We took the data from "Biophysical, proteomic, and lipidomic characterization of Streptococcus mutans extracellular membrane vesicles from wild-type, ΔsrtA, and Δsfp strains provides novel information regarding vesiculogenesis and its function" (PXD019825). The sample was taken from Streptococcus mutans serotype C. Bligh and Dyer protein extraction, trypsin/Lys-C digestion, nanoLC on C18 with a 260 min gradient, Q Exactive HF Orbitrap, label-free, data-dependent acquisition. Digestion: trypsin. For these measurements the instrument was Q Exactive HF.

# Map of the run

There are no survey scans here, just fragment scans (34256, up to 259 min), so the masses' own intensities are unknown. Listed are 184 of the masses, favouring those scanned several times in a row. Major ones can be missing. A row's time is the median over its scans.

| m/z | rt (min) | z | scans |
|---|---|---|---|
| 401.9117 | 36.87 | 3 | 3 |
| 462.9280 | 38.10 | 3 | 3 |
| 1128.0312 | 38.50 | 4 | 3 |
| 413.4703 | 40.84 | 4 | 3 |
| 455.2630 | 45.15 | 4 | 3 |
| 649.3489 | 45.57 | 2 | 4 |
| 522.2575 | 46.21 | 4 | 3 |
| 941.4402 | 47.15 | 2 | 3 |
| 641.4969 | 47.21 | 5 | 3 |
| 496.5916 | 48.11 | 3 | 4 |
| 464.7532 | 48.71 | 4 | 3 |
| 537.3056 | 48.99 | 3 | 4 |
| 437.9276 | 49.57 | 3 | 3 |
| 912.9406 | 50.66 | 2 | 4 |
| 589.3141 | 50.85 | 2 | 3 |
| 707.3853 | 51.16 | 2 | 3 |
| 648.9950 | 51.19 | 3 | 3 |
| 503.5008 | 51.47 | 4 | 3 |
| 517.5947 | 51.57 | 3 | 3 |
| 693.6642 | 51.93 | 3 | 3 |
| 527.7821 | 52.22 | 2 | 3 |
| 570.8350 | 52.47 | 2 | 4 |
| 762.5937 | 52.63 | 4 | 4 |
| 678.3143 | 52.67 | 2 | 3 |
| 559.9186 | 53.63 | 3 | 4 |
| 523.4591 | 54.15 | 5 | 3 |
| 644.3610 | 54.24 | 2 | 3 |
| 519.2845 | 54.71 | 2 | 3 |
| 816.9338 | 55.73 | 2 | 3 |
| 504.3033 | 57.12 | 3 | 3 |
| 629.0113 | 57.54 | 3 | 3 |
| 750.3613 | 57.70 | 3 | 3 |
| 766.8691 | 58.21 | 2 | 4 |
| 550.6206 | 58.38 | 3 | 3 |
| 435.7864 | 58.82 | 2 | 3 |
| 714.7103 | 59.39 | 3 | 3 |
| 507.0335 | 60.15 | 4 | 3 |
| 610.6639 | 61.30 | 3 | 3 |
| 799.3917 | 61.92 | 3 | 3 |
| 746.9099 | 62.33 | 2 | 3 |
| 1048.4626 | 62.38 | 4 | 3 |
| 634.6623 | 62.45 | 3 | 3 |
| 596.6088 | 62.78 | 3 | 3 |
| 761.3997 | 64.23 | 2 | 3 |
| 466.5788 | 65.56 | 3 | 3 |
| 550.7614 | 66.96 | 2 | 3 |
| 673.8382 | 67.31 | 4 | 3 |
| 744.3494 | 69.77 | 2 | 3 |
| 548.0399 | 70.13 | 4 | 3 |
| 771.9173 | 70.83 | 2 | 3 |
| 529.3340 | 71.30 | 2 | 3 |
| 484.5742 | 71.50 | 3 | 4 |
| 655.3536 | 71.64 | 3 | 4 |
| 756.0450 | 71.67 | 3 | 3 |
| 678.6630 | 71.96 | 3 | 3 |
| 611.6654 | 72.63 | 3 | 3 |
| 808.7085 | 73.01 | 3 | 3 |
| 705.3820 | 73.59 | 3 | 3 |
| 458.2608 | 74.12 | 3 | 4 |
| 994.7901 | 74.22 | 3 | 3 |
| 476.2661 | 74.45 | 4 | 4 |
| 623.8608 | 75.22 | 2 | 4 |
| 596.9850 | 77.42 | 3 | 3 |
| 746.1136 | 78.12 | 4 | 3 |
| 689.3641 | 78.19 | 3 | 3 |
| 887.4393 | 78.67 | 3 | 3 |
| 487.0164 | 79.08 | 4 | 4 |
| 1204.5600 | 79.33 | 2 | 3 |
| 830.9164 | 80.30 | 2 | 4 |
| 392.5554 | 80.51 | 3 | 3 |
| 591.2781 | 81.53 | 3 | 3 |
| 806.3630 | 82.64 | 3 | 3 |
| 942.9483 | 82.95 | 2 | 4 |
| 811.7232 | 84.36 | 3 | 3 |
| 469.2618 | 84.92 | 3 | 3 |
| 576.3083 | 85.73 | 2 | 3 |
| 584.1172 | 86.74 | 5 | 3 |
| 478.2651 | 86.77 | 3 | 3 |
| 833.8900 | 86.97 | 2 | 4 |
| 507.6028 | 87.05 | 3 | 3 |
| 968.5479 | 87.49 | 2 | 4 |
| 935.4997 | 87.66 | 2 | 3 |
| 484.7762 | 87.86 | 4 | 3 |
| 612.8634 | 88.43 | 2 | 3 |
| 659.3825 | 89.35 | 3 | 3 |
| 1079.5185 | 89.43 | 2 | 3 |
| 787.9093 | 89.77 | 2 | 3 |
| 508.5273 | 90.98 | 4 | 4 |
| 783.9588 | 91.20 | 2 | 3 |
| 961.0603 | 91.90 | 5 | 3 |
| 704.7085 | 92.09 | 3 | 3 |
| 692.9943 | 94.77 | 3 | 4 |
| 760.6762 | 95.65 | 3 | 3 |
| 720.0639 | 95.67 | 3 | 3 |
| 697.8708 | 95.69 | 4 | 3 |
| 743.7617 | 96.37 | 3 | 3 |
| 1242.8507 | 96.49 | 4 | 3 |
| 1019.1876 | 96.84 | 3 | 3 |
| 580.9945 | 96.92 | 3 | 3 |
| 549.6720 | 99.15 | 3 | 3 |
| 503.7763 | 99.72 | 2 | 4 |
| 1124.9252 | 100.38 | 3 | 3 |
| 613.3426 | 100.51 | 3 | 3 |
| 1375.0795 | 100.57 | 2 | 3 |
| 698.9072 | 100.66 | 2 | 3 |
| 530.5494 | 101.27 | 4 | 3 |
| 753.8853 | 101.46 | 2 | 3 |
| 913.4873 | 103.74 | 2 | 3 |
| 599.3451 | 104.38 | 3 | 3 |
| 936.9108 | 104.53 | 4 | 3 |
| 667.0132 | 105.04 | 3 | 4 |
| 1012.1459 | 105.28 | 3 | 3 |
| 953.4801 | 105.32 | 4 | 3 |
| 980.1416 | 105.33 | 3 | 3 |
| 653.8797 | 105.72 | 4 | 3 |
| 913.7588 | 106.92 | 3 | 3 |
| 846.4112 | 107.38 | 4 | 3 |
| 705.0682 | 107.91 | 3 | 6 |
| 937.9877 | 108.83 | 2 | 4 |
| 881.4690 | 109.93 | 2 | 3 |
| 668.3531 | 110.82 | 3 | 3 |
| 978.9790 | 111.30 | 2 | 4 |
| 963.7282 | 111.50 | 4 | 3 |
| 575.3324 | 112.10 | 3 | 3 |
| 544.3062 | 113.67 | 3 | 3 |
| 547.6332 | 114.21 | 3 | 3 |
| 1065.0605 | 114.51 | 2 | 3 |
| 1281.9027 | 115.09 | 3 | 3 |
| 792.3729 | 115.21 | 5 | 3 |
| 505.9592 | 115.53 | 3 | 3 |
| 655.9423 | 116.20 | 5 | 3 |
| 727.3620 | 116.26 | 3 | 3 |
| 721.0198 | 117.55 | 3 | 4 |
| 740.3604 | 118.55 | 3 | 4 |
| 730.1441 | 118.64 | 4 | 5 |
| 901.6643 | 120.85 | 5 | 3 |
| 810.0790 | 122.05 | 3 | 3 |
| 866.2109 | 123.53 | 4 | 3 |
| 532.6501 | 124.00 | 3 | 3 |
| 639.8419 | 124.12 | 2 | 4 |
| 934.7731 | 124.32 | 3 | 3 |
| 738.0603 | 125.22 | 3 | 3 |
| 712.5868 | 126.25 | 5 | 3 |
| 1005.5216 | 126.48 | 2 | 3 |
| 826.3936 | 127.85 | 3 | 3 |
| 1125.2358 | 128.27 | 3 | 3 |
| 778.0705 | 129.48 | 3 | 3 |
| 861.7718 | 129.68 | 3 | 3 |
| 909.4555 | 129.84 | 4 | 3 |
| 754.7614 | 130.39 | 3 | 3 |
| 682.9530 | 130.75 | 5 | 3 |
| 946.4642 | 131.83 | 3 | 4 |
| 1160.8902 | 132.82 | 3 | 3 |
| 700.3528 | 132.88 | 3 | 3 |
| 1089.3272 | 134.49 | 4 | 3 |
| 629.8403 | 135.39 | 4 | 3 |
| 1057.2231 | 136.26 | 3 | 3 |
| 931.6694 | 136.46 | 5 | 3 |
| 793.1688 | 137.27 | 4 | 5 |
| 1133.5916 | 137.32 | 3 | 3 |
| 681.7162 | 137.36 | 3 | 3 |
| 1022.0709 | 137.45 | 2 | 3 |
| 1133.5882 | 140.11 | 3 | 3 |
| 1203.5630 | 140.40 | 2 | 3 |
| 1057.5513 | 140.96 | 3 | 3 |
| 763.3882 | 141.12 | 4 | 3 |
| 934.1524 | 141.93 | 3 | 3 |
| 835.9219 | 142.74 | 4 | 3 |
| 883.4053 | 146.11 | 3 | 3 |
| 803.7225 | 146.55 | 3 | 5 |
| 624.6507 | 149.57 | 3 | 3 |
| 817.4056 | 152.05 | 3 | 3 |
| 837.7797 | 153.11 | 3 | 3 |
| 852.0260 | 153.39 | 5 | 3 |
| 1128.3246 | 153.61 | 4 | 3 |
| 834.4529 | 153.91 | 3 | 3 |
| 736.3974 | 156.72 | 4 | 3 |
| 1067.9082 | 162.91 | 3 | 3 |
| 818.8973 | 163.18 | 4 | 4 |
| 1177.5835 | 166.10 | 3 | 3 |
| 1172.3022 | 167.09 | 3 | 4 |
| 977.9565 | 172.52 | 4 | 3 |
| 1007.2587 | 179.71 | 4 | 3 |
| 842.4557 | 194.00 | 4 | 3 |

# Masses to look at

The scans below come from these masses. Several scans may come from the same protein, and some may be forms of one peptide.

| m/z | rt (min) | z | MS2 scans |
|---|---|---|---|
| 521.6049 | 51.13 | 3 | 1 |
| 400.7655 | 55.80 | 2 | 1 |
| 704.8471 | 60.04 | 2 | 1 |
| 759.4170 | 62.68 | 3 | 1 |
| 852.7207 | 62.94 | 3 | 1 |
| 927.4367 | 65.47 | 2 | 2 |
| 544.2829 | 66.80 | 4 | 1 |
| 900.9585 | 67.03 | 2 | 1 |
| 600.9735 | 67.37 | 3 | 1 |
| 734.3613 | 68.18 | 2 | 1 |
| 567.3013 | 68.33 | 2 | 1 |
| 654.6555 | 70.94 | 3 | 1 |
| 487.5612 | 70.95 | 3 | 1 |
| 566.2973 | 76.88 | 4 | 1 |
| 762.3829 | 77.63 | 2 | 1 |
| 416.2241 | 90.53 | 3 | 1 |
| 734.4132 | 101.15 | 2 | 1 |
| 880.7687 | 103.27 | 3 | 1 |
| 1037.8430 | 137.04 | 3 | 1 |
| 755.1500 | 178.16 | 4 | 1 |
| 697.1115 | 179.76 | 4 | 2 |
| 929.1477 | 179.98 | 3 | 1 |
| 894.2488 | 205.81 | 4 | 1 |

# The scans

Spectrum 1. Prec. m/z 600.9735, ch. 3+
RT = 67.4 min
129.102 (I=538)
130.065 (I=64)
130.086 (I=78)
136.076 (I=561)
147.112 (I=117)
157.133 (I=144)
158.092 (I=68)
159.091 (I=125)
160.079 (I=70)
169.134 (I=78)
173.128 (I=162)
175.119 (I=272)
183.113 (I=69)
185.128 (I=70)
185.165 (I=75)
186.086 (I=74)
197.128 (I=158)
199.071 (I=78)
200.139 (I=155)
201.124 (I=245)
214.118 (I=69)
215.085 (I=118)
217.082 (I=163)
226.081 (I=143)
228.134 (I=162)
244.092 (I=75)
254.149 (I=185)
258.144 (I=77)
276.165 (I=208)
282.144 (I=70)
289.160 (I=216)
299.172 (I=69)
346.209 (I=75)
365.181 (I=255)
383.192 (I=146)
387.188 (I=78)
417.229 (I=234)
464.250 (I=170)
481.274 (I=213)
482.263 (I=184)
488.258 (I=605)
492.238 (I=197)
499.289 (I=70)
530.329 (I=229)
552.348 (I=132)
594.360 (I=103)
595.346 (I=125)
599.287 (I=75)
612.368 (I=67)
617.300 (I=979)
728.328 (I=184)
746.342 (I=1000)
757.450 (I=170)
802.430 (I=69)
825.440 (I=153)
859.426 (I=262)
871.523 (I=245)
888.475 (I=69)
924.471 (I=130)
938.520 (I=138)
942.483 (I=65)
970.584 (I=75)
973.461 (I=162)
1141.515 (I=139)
Fragment annotation: 158.092 is a2; 173.128 is internal-TV-CO; 175.119 is y1; 183.113 is internal-TV-H2O; 186.086 is b2; 199.071 is internal-SE-H2O; 200.139 is internal-NL-CO; 201.124 is internal-TV; 217.082 is internal-SE; 226.081 is internal-EN-H2O; 228.134 is internal-NL; 244.092 is internal-EN; 282.144 is b3-NH3; 289.160 is y2; 299.172 is b3; 383.192 is b4-NH3; 417.229 is y3; 481.274 is b5-H2O; 482.263 is b5-NH3; 488.258 is y4; 499.289 is b5; 594.360 is b6-H2O; 595.346 is b6-NH3; 599.287 is y5-H2O; 612.368 is b6; 617.300 is y5; 728.328 is y6-H2O; 746.342 is y6; 859.426 is y7; 924.471 is b9-H2O; 942.483 is b9; 973.461 is y8
Sequence: QGITVLSENLEEAQNR, probability 0.99
Source protein: Lysozyme family protein (IGS65_002845, A0AAX1K456)

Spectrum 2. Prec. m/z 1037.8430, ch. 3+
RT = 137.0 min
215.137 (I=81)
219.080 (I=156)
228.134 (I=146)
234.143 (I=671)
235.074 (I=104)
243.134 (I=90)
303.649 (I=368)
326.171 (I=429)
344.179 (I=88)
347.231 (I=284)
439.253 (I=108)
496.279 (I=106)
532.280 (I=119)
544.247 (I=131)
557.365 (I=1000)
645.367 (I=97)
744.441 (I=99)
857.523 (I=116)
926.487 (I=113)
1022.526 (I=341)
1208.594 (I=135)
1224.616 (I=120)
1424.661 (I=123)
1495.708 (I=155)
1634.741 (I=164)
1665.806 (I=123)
Fragment annotation: 215.137 is internal-TL; 234.143 is y2; 235.074 is b2; 243.134 is internal-IE; 326.171 is internal-PVE; 344.179 is internal-IET; 347.231 is y3; 439.253 is internal-PVEL; 557.365 is y5; 1022.526 is y9; 1208.594 is y10; 1424.661 is y12; 1495.708 is y13; 1665.806 is y15
Sequence: SM[Oxidation]IETLTDTPVELGIASEWGYNMPLLSK, probability 0.90
Source protein: Glutamine--fructose-6-phosphate aminotransferase [isomerizing] (glmS, Q8DTY0)

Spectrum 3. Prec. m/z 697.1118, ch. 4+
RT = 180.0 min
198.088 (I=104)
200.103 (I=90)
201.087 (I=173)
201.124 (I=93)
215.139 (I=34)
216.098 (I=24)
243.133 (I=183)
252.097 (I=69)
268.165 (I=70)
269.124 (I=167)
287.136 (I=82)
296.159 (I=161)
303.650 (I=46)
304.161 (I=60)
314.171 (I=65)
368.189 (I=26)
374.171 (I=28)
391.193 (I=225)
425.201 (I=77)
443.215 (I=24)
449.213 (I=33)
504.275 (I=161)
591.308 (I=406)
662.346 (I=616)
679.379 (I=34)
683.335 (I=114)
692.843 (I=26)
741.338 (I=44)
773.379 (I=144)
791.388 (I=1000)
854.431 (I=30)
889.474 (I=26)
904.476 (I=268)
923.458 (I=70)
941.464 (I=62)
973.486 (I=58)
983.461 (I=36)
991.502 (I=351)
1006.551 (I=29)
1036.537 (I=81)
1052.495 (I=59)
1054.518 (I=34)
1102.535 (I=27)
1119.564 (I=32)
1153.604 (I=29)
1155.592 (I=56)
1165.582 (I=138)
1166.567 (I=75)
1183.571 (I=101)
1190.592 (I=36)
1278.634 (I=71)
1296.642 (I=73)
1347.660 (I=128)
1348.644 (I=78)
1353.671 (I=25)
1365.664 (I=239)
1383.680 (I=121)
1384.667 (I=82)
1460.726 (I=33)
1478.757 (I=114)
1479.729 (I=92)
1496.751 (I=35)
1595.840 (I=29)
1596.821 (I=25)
Fragment annotation: 198.088 is internal-QS-H2O; 200.103 is internal-AQ; 201.087 is b2; 201.124 is internal-LS; 215.139 is internal-LE-CO; 216.098 is internal-QS; 243.133 is internal-LE; 287.136 is y2-NH3; 296.159 is y5(2+); 304.161 is y2; 314.171 is b3; 374.171 is y3-NH3; 391.193 is y3; 425.201 is b4-H2O; 443.215 is b4; 504.275 is y4; 591.308 is y5; 662.346 is y6; 683.335 is b12-H2O(2+); 692.843 is parent-NH3(4+); 773.379 is y7-H2O; 791.388 is y7; 904.476 is y8; 973.486 is y9-H2O; 991.502 is y9; 1054.518 is b9; 1102.535 is y10-NH3; 1119.564 is y10; 1183.571 is b10; 1190.592 is y11; 1278.634 is b11-H2O; 1296.642 is b11; 1365.664 is b12-H2O; 1383.680 is b12; 1478.757 is b13-H2O; 1496.751 is b13; 1595.840 is b14
Sequence: EALEFDLVHELSIVAQSIEASLSER, probability 0.99
Source protein: Glutamine--fructose-6-phosphate aminotransferase [isomerizing] (glmS, Q8DTY0)

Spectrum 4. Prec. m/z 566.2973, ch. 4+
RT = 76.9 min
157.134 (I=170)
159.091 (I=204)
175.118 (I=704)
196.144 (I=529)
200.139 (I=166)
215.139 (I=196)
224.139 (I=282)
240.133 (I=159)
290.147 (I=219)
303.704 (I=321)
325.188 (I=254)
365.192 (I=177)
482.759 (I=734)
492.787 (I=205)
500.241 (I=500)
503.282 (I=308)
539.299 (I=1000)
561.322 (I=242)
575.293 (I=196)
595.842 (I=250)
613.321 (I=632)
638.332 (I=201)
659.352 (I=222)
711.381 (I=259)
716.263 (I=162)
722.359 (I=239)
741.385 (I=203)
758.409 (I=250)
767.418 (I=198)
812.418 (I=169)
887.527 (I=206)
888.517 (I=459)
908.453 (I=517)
Fragment annotation: 175.118 is y1; 482.759 is b9(2+); 500.241 is y4; 539.299 is b10(2+); 561.322 is b5; 595.842 is b11(2+); 613.321 is y5; 741.385 is y6; 812.418 is y7
Sequence: RPLGHFAGQLIMEAQLMGHR, probability 0.90
Source protein: UDP-N-acetylenolpyruvoylglucosamine reductase (murB, Q8DUF8)

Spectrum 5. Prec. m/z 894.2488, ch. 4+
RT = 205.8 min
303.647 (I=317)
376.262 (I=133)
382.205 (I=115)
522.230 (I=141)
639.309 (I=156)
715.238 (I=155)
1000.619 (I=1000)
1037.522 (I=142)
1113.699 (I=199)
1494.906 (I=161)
Fragment annotation: 382.205 is internal-IGPN; 522.230 is b5-H2O; 639.309 is b6; 1000.619 is y9; 1037.522 is b10; 1113.699 is y10; 1494.906 is y14
Sequence: ENPQAVIDAVAETELITTAIGPNILPFIAQLIAK, probability 0.60
Source protein: Mannitol-1-phosphate 5-dehydrogenase (mtlD, Q02418), if the peptide is right

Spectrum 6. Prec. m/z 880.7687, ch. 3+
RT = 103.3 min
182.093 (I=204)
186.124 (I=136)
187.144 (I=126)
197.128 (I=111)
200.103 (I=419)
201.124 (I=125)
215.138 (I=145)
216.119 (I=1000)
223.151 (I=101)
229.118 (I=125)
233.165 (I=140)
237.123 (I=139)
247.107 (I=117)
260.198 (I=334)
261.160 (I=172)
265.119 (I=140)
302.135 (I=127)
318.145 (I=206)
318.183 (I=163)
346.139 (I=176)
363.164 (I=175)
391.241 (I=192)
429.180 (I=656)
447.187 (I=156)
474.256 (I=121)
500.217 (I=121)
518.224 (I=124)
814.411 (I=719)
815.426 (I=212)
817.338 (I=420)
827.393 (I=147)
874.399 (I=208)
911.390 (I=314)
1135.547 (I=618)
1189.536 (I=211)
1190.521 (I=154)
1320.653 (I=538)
Fragment annotation: 182.093 is b2-H2O; 186.124 is internal-GK; 200.103 is b2; 201.124 is internal-LS; 229.118 is internal-LD; 237.123 is internal-YT-CO; 247.107 is internal-YT-H2O; 260.198 is y2; 265.119 is internal-YT; 302.135 is internal-TAE; 346.139 is b3-NH3; 363.164 is b3; 391.241 is y3; 447.187 is b4-NH3; 518.224 is b5-NH3; 814.411 is y6; 874.399 is b8-H2O; 1135.547 is y9; 1189.536 is b11-H2O; 1190.521 is b11-NH3; 1320.653 is b12
Sequence: QAYTAELDLSDIGKGTYPYYMLK, probability 0.90
Source protein: Glutamine--fructose-6-phosphate aminotransferase [isomerizing] (glmS, Q8DTY0)

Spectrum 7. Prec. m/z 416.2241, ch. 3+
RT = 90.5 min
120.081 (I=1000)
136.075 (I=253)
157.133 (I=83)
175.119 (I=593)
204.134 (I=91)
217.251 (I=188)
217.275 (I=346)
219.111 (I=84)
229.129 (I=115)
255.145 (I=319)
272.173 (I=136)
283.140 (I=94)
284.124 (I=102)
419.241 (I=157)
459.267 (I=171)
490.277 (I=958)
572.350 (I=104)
Fragment annotation: 120.081 is imm. F; 175.119 is y1; 219.111 is internal-AF; 255.145 is y2-NH3; 272.173 is y2; 283.140 is internal-GGPA; 284.124 is internal-PAD; 419.241 is y3; 490.277 is y4
Sequence: VGGPADFLAFPR, probability 0.90
Source protein: UDP-N-acetylenolpyruvoylglucosamine reductase (murB, Q8DUF8)

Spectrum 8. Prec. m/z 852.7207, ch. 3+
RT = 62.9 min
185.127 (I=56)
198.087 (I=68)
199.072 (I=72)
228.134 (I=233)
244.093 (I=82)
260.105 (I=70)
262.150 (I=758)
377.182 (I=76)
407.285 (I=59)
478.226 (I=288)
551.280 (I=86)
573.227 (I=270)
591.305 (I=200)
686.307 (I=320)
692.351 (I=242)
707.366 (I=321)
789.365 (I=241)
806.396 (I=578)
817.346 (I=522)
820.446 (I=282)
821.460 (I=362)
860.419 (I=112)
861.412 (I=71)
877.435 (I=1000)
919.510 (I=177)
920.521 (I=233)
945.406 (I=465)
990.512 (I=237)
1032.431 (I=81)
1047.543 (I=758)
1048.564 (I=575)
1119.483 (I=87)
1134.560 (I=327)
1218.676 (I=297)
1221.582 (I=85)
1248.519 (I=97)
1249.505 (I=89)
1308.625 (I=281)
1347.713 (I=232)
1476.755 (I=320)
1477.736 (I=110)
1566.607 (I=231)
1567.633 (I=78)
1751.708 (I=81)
Fragment annotation: 185.127 is internal-IA; 260.105 is internal-MQ; 262.150 is y2; 377.182 is y3; 478.226 is y4; 573.227 is b5; 591.305 is y5; 686.307 is b6; 692.351 is y6; 789.365 is y7-NH3; 806.396 is y7; 817.346 is b7; 860.419 is y8-NH3; 861.412 is y17-H2O(2+); 877.435 is y8; 945.406 is b8; 990.512 is y9; 1032.431 is b9; 1047.543 is y10; 1119.483 is b10; 1134.560 is y11; 1221.582 is y12; 1248.519 is b11; 1308.625 is y13; 1566.607 is b15
Sequence: GREDDLMQSSESSSGIANTITDSR, probability 0.99
Source protein: Lysozyme family protein (IGS65_002845, A0AAX1K456)

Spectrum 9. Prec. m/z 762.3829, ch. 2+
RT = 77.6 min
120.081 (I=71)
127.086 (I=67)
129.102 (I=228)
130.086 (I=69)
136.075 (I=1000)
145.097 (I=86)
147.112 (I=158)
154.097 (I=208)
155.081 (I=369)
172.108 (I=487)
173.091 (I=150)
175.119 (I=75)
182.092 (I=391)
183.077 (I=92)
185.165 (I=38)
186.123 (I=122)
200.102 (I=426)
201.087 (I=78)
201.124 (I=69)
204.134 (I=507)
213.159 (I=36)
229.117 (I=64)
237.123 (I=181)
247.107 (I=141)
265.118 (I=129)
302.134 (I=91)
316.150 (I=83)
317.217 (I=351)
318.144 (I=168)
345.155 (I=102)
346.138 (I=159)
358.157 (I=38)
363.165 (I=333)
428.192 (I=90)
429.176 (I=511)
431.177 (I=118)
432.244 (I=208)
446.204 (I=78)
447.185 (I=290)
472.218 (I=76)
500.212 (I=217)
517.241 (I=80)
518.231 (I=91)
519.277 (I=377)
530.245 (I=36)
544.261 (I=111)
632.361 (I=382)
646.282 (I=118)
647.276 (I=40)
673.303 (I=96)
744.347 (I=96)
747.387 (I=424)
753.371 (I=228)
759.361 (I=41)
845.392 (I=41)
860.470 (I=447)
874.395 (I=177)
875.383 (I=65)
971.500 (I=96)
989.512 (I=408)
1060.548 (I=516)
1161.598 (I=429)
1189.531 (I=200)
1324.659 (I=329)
Fragment annotation: 129.102 is y1-H2O; 130.086 is y1-NH3; 136.075 is imm. Y; 145.097 is internal-TA-CO; 147.112 is y1; 155.081 is internal-TA-H2O; 172.108 is a2; 173.091 is internal-TA; 182.092 is b2-H2O; 183.077 is b2-NH3; 186.123 is y2-H2O; 200.102 is b2; 201.087 is internal-AE; 201.124 is internal-LS; 204.134 is y2; 229.117 is internal-LD; 237.123 is internal-YT-CO; 247.107 is internal-YT-H2O; 265.118 is internal-YT; 302.134 is internal-TAE; 316.150 is internal-DLS; 317.217 is y3; 345.155 is b3-H2O; 346.138 is b3-NH3; 358.157 is internal-ELD; 363.165 is b3; 431.177 is internal-DLSD; 432.244 is y4; 446.204 is b4-H2O; 447.185 is b4-NH3; 517.241 is b5-H2O; 519.277 is y5; 632.361 is y6; 646.282 is b6-H2O; 747.387 is y7; 753.371 is parent-H2O(2+); 759.361 is b7-H2O; 860.470 is y8; 874.395 is b8-H2O; 875.383 is b8-NH3; 971.500 is y9-H2O; 989.512 is y9; 1060.548 is y10; 1161.598 is y11; 1189.531 is b11-H2O; 1324.659 is y12
Sequence: QAYTAELDLSDIGK, probability 0.99
Source protein: Glutamine--fructose-6-phosphate aminotransferase [isomerizing] (glmS, Q8DTY0)

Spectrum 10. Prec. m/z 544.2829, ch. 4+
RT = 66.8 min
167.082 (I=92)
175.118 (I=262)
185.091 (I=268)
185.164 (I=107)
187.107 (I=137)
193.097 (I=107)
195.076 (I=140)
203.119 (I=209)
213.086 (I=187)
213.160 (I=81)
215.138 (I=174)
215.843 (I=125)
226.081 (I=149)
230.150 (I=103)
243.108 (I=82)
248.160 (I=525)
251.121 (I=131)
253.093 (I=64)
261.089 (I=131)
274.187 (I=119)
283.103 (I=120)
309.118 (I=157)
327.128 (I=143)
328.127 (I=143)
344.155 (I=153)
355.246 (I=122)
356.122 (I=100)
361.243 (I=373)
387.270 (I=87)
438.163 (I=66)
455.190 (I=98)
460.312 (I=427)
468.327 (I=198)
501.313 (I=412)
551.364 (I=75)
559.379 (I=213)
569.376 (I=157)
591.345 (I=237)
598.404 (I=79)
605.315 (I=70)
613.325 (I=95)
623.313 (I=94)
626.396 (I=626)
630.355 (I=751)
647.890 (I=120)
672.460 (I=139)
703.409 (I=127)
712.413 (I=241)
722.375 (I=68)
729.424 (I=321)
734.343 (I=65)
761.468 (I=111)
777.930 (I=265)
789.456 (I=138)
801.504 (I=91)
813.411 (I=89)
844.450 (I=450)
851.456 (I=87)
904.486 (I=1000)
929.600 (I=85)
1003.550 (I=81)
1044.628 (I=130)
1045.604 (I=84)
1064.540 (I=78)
Fragment annotation: 213.086 is b2-H2O; 230.150 is y2-H2O; 248.160 is y2; 327.128 is b3-H2O; 344.155 is internal-TNQ; 361.243 is y3; 455.190 is b4-H2O; 460.312 is y4; 559.379 is y5; 591.345 is y10(2+); 647.890 is y11(2+); 672.460 is y6; 703.409 is y12-H2O(2+); 712.413 is y12(2+); 777.930 is y13(2+); 801.504 is y7; 851.456 is y14(2+); 929.600 is y8; 1044.628 is y9
Sequence: ETNQFMEIHDKELVVLTK, probability 0.99
Source protein: Glutamine--fructose-6-phosphate aminotransferase [isomerizing] (glmS, Q8DTY0)

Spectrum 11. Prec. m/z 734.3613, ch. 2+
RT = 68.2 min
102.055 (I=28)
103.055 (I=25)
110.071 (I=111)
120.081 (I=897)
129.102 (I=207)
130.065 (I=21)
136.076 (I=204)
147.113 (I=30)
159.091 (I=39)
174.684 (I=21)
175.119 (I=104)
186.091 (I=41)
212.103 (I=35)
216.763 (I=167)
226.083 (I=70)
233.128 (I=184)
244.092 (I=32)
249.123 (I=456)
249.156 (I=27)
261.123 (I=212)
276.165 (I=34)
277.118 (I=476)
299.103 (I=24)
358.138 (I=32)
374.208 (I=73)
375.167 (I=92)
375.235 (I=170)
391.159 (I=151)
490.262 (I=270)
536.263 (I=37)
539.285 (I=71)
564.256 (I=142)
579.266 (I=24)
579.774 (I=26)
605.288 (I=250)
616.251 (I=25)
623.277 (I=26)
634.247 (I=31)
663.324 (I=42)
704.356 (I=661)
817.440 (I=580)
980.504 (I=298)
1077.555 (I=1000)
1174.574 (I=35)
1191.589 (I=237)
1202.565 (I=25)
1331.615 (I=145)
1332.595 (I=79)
Fragment annotation: 102.055 is imm. E; 120.081 is imm. F; 136.076 is imm. Y; 175.119 is y1; 212.103 is internal-NP; 226.083 is internal-EN-H2O; 233.128 is internal-PY-CO; 244.092 is internal-EN; 249.123 is a2; 261.123 is internal-PY; 276.165 is y2; 277.118 is b2; 374.208 is internal-PYI; 375.167 is internal-NPY; 375.235 is y3; 391.159 is b3; 490.262 is y4; 539.285 is y9(2+); 605.288 is y5; 634.247 is b5-NH3; 704.356 is y6; 817.440 is y7; 980.504 is y8; 1077.555 is y9; 1174.574 is y10-NH3; 1191.589 is y10
Sequence: FENPYIVDDVTR, probability 0.99
Source protein: Mannitol-1-phosphate 5-dehydrogenase (mtlD, Q02418)

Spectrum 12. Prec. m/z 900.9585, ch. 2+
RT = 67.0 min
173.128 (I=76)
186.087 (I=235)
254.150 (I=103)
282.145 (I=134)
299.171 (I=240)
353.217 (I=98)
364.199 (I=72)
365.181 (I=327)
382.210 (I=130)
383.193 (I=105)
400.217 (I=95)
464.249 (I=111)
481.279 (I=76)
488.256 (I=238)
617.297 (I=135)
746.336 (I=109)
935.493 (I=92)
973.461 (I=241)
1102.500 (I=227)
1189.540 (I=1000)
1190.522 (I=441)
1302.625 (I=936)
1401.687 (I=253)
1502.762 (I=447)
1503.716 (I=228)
The same neutral mass as scan 1, in a different charge state and at about the same time. Shared peaks include scan 1's b2, b3, y4, y5, y6 and y8.
Fragment annotation: 186.087 is b2; 282.145 is b3-NH3; 299.171 is b3; 382.210 is b4-H2O; 383.193 is b4-NH3; 400.217 is b4; 481.279 is b5-H2O; 488.256 is y4; 617.297 is y5; 746.336 is y6; 973.461 is y8; 1102.500 is y9; 1189.540 is y10; 1302.625 is y11; 1401.687 is y12
Sequence: QGITVLSENLEEAQNR, probability 0.99
Source protein: Lysozyme family protein (IGS65_002845, A0AAX1K456)

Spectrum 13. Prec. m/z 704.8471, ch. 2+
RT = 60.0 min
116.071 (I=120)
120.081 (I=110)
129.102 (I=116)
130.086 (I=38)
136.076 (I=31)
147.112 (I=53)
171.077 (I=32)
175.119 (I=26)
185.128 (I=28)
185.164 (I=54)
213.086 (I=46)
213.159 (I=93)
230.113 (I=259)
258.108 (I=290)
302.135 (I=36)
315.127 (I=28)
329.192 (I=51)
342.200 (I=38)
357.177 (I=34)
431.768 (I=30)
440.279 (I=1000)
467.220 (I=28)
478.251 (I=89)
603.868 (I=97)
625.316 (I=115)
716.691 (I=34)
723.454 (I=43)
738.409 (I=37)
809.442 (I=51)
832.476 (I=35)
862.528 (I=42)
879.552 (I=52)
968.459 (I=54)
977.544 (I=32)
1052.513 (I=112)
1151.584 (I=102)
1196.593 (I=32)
Fragment annotation: 136.076 is imm. Y; 175.119 is y1; 230.113 is a2; 258.108 is b2; 357.177 is b3; 1052.513 is y8; 1151.584 is y9
Sequence: QEVNELSRYDR, probability 0.90
Source protein: Cell division protein FtsL (ftsL, A0AAX1K1A6)

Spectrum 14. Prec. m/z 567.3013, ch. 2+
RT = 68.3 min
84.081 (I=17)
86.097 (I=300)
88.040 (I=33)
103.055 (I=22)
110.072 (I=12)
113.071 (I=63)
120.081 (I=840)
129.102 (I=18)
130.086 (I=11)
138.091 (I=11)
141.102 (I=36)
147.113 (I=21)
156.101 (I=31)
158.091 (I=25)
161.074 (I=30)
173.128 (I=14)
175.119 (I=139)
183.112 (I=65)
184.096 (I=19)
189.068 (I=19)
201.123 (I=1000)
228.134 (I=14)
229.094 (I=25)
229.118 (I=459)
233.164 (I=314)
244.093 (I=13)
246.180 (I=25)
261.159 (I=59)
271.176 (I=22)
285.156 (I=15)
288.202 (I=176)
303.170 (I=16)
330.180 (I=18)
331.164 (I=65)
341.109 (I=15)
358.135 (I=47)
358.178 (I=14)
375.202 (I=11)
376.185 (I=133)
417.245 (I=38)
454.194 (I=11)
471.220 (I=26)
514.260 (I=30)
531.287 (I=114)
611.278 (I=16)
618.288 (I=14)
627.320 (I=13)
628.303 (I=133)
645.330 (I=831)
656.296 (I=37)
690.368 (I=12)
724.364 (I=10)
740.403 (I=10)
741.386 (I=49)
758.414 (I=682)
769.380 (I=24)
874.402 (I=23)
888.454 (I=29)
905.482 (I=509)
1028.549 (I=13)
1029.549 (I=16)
Fragment annotation: 86.097 is imm. L/I; 88.040 is a1; 120.081 is imm. F; 158.091 is y1-NH3; 175.119 is y1; 201.123 is a2; 228.134 is internal-IN; 229.094 is internal-NN; 229.118 is b2; 233.164 is internal-LF-CO; 244.093 is internal-NE; 261.159 is internal-LF; 271.176 is y2-NH3; 288.202 is y2; 358.135 is internal-NNE; 358.178 is b3-H2O; 375.202 is internal-FIN; 376.185 is b3; 417.245 is y3; 471.220 is internal-INNE; 514.260 is y4-NH3; 531.287 is y4; 627.320 is y5-H2O; 628.303 is y5-NH3; 645.330 is y5; 740.403 is y6-H2O; 741.386 is y6-NH3; 758.414 is y6; 888.454 is y7-NH3; 905.482 is y7
Sequence: DLFINNEIR, probability 0.99
Source protein: Translation initiation factor IF-3 (infC, Q8DV22)

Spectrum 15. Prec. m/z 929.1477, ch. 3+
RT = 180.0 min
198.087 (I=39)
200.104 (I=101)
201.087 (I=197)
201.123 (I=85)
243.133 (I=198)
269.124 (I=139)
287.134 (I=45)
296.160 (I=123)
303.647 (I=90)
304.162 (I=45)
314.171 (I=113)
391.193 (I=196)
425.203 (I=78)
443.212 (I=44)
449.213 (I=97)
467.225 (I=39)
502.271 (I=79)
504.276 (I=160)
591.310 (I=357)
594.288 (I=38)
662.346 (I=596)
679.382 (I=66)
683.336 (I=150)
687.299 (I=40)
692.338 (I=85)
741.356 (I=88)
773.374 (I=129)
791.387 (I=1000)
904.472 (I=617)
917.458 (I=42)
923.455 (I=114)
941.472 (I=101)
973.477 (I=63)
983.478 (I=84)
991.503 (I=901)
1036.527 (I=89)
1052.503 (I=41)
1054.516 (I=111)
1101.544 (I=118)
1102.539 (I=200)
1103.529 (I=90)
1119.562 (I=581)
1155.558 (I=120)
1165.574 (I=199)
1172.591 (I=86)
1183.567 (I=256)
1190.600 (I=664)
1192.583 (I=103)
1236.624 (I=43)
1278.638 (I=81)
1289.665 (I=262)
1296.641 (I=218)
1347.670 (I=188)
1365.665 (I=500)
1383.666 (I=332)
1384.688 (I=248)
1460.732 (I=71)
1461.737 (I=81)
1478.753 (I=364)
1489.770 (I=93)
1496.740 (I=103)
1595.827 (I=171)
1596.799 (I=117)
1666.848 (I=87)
The same neutral mass as scan 3, in a different charge state and at about the same time. The peaks in common include that scan's y5, y5(2+), y6, y7, y8, y9, y10 and y11.
Fragment annotation: 200.104 is internal-AQ; 201.087 is b2; 201.123 is internal-LS; 243.133 is internal-LE; 287.134 is y2-NH3; 296.160 is y5(2+); 304.162 is y2; 314.171 is b3; 391.193 is y3; 425.203 is b4-H2O; 443.212 is b4; 467.225 is internal-HELS; 504.276 is y4; 591.310 is y5; 662.346 is y6; 683.336 is b12-H2O(2+); 687.299 is b6-H2O; 692.338 is b12(2+); 773.374 is y7-H2O; 791.387 is y7; 904.472 is y8; 917.458 is b8; 941.472 is b17(2+); 991.503 is y9; 1054.516 is b9; 1101.544 is y10-H2O; 1102.539 is y10-NH3; 1119.562 is y10; 1155.558 is a10; 1172.591 is y11-H2O; 1183.567 is b10; 1190.600 is y11; 1236.624 is y22(2+); 1278.638 is b11-H2O; 1289.665 is y12; 1296.641 is b11; 1365.665 is b12-H2O; 1383.666 is b12; 1478.753 is b13-H2O; 1489.770 is y14; 1595.827 is b14; 1666.848 is b15
Sequence: EALEFDLVHELSIVAQSIEASLSER, probability 0.99
Source protein: Glutamine--fructose-6-phosphate aminotransferase [isomerizing] (glmS, Q8DTY0)

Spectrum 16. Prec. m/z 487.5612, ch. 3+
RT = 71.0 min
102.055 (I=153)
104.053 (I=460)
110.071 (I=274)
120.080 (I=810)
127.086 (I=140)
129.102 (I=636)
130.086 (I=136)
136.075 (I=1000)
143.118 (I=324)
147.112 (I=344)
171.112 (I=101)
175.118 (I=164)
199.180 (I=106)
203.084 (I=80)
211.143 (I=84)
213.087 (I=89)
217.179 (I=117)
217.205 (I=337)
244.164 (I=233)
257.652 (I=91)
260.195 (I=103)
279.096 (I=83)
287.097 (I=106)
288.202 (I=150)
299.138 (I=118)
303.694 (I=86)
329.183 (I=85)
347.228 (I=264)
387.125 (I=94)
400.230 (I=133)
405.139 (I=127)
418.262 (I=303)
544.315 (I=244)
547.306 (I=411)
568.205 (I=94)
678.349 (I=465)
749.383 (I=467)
Fragment annotation: 102.055 is imm. E; 104.053 is imm. M; 129.102 is y1-H2O; 130.086 is y1-NH3; 136.075 is imm. Y; 143.118 is internal-VA-CO; 147.112 is y1; 171.112 is internal-VA; 203.084 is internal-AM; 260.195 is y2; 279.096 is internal-DY; 287.097 is b3; 347.228 is y3; 418.262 is y4; 547.306 is y5; 678.349 is y6; 749.383 is y7
Sequence: GNDYYVAMEASLK, probability 0.99
Source protein: Glutamine--fructose-6-phosphate aminotransferase [isomerizing] (glmS, Q8DTY0)

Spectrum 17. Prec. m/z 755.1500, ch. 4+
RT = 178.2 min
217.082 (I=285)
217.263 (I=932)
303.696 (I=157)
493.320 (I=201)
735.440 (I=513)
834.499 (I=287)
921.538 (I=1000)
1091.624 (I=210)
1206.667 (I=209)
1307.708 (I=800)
Fragment annotation: 217.082 is internal-TD; 493.320 is y4; 735.440 is y6; 834.499 is y7; 921.538 is y8; 1091.624 is y10; 1206.667 is y11; 1307.708 is y12
Sequence: GETDTEIAVHLIGQFVTDGLSVLEAFKK, probability 0.90
Source protein: a variant or close relative of Glutamine--fructose-6-phosphate aminotransferase [isomerizing] (glmS, Q8DTY0)

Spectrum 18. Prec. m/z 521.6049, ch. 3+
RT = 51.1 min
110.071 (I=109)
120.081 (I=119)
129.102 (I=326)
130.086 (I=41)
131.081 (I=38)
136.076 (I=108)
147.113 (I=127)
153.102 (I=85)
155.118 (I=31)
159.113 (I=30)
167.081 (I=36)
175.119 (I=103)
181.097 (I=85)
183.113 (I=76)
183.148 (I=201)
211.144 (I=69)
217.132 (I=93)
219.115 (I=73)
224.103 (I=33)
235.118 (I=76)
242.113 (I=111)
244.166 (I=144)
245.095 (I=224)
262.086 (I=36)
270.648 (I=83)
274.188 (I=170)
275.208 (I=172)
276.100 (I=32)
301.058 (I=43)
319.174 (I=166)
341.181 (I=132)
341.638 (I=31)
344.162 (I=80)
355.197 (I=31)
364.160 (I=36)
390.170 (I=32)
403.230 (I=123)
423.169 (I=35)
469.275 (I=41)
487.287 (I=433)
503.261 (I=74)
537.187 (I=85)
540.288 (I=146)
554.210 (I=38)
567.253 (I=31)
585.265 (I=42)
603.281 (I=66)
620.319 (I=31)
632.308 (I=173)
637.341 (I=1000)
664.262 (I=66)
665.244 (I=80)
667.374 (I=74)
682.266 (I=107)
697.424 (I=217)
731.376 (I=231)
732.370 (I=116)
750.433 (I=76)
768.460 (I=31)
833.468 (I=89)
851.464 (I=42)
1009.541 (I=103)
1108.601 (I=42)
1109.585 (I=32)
Fragment annotation: 120.081 is imm. F; 129.102 is y1-H2O; 130.086 is y1-NH3; 147.113 is y1; 275.208 is y2; 276.100 is b2; 341.181 is internal-PDK; 423.169 is b3; 469.275 is y4-H2O; 487.287 is y4; 537.187 is b4-NH3; 554.210 is b4; 664.262 is b5-H2O; 665.244 is b5-NH3; 682.266 is b5; 697.424 is y6; 768.460 is y7; 1109.585 is b10-CH4SO
Sequence: QM[Oxidation]FMQLAPIPDKK, probability 0.95; else QMFM[Oxidation]QLAPIPDKK, probability 0.05
Source protein: Translation initiation factor IF-3 (infC, Q8DV22)
Looks chimeric with: KNM[Oxidation]IEVPM[Oxidation]VGTTIPHEVR (4+), giving 175.119 is y1; 274.188 is y2; 403.230 is y3; 503.261 is b4; 540.288 is y4; 632.308 is b5; 637.341 is y5; 731.376 is b6; 1009.541 is y9

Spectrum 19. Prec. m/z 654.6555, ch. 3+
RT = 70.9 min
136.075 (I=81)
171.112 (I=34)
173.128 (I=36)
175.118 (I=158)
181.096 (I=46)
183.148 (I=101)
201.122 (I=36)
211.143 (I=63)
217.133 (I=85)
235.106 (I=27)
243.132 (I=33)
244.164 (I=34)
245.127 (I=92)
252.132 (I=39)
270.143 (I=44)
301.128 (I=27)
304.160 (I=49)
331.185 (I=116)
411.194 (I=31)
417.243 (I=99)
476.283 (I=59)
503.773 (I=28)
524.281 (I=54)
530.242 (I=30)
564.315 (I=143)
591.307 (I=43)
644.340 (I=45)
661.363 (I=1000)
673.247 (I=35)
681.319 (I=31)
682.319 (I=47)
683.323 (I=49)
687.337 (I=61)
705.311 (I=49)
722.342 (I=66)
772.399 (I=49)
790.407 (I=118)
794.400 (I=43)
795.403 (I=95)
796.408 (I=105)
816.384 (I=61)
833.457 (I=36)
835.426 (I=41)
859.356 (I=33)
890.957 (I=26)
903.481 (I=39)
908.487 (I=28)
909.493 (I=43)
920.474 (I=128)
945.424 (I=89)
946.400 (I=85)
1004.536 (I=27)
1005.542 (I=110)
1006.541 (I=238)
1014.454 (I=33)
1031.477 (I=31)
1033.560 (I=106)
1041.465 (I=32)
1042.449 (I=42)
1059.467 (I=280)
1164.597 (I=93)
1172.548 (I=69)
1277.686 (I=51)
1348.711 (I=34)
Fragment annotation: 136.075 is imm. Y; 173.128 is a2; 175.118 is y1; 201.122 is b2; 217.133 is internal-PF-CO; 243.132 is internal-LE; 245.127 is internal-PF; 270.143 is b3-H2O; 301.128 is internal-HY; 304.160 is y2; 331.185 is y5(2+); 411.194 is internal-SSVH; 417.243 is y3; 524.281 is b5; 530.242 is b9(2+); 564.315 is y4; 644.340 is y5-NH3; 661.363 is y5; 687.337 is b6; 772.399 is y6-H2O; 790.407 is y6; 816.384 is b7; 903.481 is y7; 945.424 is b8; 1031.477 is a9; 1041.465 is b9-H2O; 1042.449 is b9-NH3; 1059.467 is b9; 1172.548 is b10
Sequence: LSSVHYEENLEPFIER, probability 0.99
Source protein: Mannitol-1-phosphate 5-dehydrogenase (mtlD, Q02418)

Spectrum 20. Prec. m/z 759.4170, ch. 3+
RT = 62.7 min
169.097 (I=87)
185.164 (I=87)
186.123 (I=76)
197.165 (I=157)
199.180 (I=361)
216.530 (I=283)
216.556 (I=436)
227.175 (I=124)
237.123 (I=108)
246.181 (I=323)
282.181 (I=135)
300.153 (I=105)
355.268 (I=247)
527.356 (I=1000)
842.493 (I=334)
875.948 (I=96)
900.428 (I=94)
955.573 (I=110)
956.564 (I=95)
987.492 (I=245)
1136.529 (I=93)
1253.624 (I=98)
Fragment annotation: 169.097 is internal-PA; 186.123 is internal-GK; 199.180 is internal-LI-CO; 227.175 is internal-LI; 246.181 is y2; 282.181 is internal-PAI; 355.268 is b3; 527.356 is y5; 842.493 is y8; 955.573 is y9; 1136.529 is b10
Sequence: KLISTYADEN[Deamidated]GKLTVDPAIVK, probability 0.90
Source protein: Glutamine--fructose-6-phosphate aminotransferase [isomerizing] (glmS, Q8DTY0) (or a close relative)

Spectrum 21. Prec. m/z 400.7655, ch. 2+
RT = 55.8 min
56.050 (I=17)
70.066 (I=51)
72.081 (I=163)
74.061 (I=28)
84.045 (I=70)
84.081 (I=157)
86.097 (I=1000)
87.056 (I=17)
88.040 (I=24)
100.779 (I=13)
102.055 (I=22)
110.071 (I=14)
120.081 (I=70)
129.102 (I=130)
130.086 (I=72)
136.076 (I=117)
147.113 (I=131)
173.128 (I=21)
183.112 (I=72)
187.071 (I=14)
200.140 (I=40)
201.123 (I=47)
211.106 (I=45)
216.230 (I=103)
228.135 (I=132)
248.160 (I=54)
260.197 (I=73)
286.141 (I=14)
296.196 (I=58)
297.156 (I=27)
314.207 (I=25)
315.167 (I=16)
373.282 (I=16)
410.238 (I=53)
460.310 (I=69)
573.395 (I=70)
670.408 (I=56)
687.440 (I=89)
Fragment annotation: 84.081 is imm. K-NH3; 86.097 is imm. L/I; 87.056 is imm. N; 129.102 is y1-H2O; 130.086 is y1-NH3; 147.113 is y1; 173.128 is internal-LS-CO; 183.112 is internal-LS-H2O; 200.140 is a2; 201.123 is internal-LS; 211.106 is b2-NH3; 228.135 is b2; 260.197 is y2; 296.196 is internal-LSL-H2O; 297.156 is internal-NLS-H2O; 314.207 is internal-LSL; 315.167 is internal-NLS; 373.282 is y3; 410.238 is b4-H2O; 460.310 is y4; 573.395 is y5; 670.408 is y6-NH3; 687.440 is y6
Sequence: LNLSLIK, probability 0.75; else INISIIK, probability 0.25
Source protein: Lysozyme family protein (IGS65_002845, A0AAX1K456)

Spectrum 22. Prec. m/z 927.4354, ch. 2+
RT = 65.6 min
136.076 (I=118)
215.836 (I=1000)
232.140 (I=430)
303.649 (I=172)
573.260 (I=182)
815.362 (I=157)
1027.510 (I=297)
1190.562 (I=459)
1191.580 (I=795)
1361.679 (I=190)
Fragment annotation: 136.076 is imm. Y; 232.140 is y2; 573.260 is y5; 815.362 is y7; 1027.510 is y9; 1190.562 is y10
Sequence: GYDSAGIYVINQPEN[Deamidated]GR, probability 0.90
Source protein: Glutamine--fructose-6-phosphate aminotransferase [isomerizing] (glmS, Q8DTY0)

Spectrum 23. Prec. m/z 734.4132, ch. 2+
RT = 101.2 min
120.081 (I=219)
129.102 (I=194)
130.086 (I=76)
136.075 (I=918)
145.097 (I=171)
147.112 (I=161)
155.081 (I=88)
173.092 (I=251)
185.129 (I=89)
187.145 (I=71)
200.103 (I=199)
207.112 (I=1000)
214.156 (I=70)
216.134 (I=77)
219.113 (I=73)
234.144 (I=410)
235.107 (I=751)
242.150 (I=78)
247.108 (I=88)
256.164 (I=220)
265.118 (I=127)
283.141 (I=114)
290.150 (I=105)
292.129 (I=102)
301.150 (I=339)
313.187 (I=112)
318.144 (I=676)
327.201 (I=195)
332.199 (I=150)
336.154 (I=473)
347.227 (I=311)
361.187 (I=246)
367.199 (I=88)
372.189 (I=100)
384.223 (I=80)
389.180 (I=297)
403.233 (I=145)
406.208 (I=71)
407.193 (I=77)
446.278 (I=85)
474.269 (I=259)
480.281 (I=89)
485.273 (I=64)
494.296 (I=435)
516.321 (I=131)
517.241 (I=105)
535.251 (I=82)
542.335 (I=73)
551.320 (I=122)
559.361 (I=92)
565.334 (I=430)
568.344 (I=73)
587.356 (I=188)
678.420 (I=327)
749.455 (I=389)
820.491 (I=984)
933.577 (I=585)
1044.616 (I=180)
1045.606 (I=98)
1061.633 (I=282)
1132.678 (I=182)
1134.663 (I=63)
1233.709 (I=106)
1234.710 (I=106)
Fragment annotation: 120.081 is imm. F; 129.102 is y1-H2O; 130.086 is y1-NH3; 136.075 is imm. Y; 145.097 is internal-TA-CO; 147.112 is y1; 155.081 is internal-TA-H2O; 173.092 is internal-TA; 185.129 is internal-IA; 200.103 is internal-AQ; 207.112 is a2; 214.156 is internal-QI-CO; 216.134 is y2-H2O; 219.113 is internal-AF; 234.144 is y2; 235.107 is b2; 242.150 is internal-QI; 247.108 is internal-YT-H2O; 256.164 is internal-IAA; 265.118 is internal-YT; 283.141 is internal-TAQ-H2O; 301.150 is internal-TAQ; 313.187 is internal-AQI; 318.144 is b3-H2O; 327.201 is internal-AALA; 332.199 is internal-LAF; 336.154 is b3; 347.227 is y3; 384.223 is internal-AQIA; 389.180 is b4-H2O; 403.233 is internal-ALAF; 407.193 is b4; 494.296 is y4; 517.241 is b5-H2O; 535.251 is b5; 565.334 is y5; 678.420 is y6; 749.455 is y7; 820.491 is y8; 933.577 is y9; 1044.616 is y10-NH3; 1061.633 is y10; 1132.678 is y11; 1233.709 is y12; 1234.710 is y12 13C
Sequence: AYTAQIAALAFLSK, probability 0.99
Source protein: Glutamine--fructose-6-phosphate aminotransferase [isomerizing] (glmS, Q8DTY0)

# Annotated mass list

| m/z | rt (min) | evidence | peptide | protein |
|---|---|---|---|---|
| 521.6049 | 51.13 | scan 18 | QM[Oxidation]FMQLAPIPDKK (site uncertain) | infC |
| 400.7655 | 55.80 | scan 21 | LNLSLIK (I or L uncertain) | Lysozyme family protein (A0AAX1K456) |
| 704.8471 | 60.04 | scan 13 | QEVNELSRYDR | ftsL |
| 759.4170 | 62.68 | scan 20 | KLISTYADEN[Deamidated]GKLTVDPAIVK | glmS (or a close relative) |
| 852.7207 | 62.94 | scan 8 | GREDDLMQSSESSSGIANTITDSR | Lysozyme family protein (A0AAX1K456) |
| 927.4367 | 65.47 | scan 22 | GYDSAGIYVINQPEN[Deamidated]GR | glmS |
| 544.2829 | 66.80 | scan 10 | ETNQFMEIHDKELVVLTK | glmS |
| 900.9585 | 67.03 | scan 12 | QGITVLSENLEEAQNR | Lysozyme family protein (A0AAX1K456) |
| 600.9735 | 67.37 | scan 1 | QGITVLSENLEEAQNR | Lysozyme family protein (A0AAX1K456) |
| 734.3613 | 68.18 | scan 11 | FENPYIVDDVTR | mtlD |
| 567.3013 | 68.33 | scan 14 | DLFINNEIR | infC |
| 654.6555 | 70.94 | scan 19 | LSSVHYEENLEPFIER | mtlD |
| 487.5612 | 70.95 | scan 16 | GNDYYVAMEASLK | glmS |
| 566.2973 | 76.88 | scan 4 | RPLGHFAGQLIMEAQLMGHR | murB |
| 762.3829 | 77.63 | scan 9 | QAYTAELDLSDIGK | glmS |
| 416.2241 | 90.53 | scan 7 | VGGPADFLAFPR | murB |
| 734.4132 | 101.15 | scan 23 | AYTAQIAALAFLSK | glmS |
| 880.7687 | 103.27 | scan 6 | QAYTAELDLSDIGKGTYPYYMLK | glmS |
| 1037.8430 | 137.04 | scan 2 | SM[Oxidation]IETLTDTPVELGIASEWGYNMPLLSK | glmS |
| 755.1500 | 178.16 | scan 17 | GETDTEIAVHLIGQFVTDGLSVLEAFKK | a variant or close relative of glmS |
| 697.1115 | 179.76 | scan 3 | EALEFDLVHELSIVAQSIEASLSER | glmS |
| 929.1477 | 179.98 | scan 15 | EALEFDLVHELSIVAQSIEASLSER | glmS |
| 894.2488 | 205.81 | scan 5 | ENPQAVIDAVAETELITTAIGPNILPFIAQLIAK (uncertain) | mtlD, if the peptide is right |

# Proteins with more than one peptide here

- Scans 1, 8, 12 and 21: 3 peptides of Lysozyme family protein (IGS65_002845, A0AAX1K456). These scans cover residues 64-87, 92-107 and 190-196 of its 204 residues.
- Scans 2, 3, 6, 9, 10, 15, 16, 17, 20, 22 and 23: 10 peptides of Glutamine--fructose-6-phosphate aminotransferase [isomerizing] (glmS, Q8DTY0) or of its close relatives.
- Scans 4 and 7: 2 peptides of UDP-N-acetylenolpyruvoylglucosamine reductase (murB, Q8DUF8). These scans cover residues 29-40 and 226-245 of its 306 residues.
- Scans 11 and 19: 2 peptides of Mannitol-1-phosphate 5-dehydrogenase (mtlD, Q02418). These scans cover residues 197-212 and 282-293 of its 382 residues. Scan 5 may belong here too.
- Scans 14 and 18: 2 peptides of Translation initiation factor IF-3 (infC, Q8DV22). These scans cover residues 8-16 and 164-176 of its 176 residues.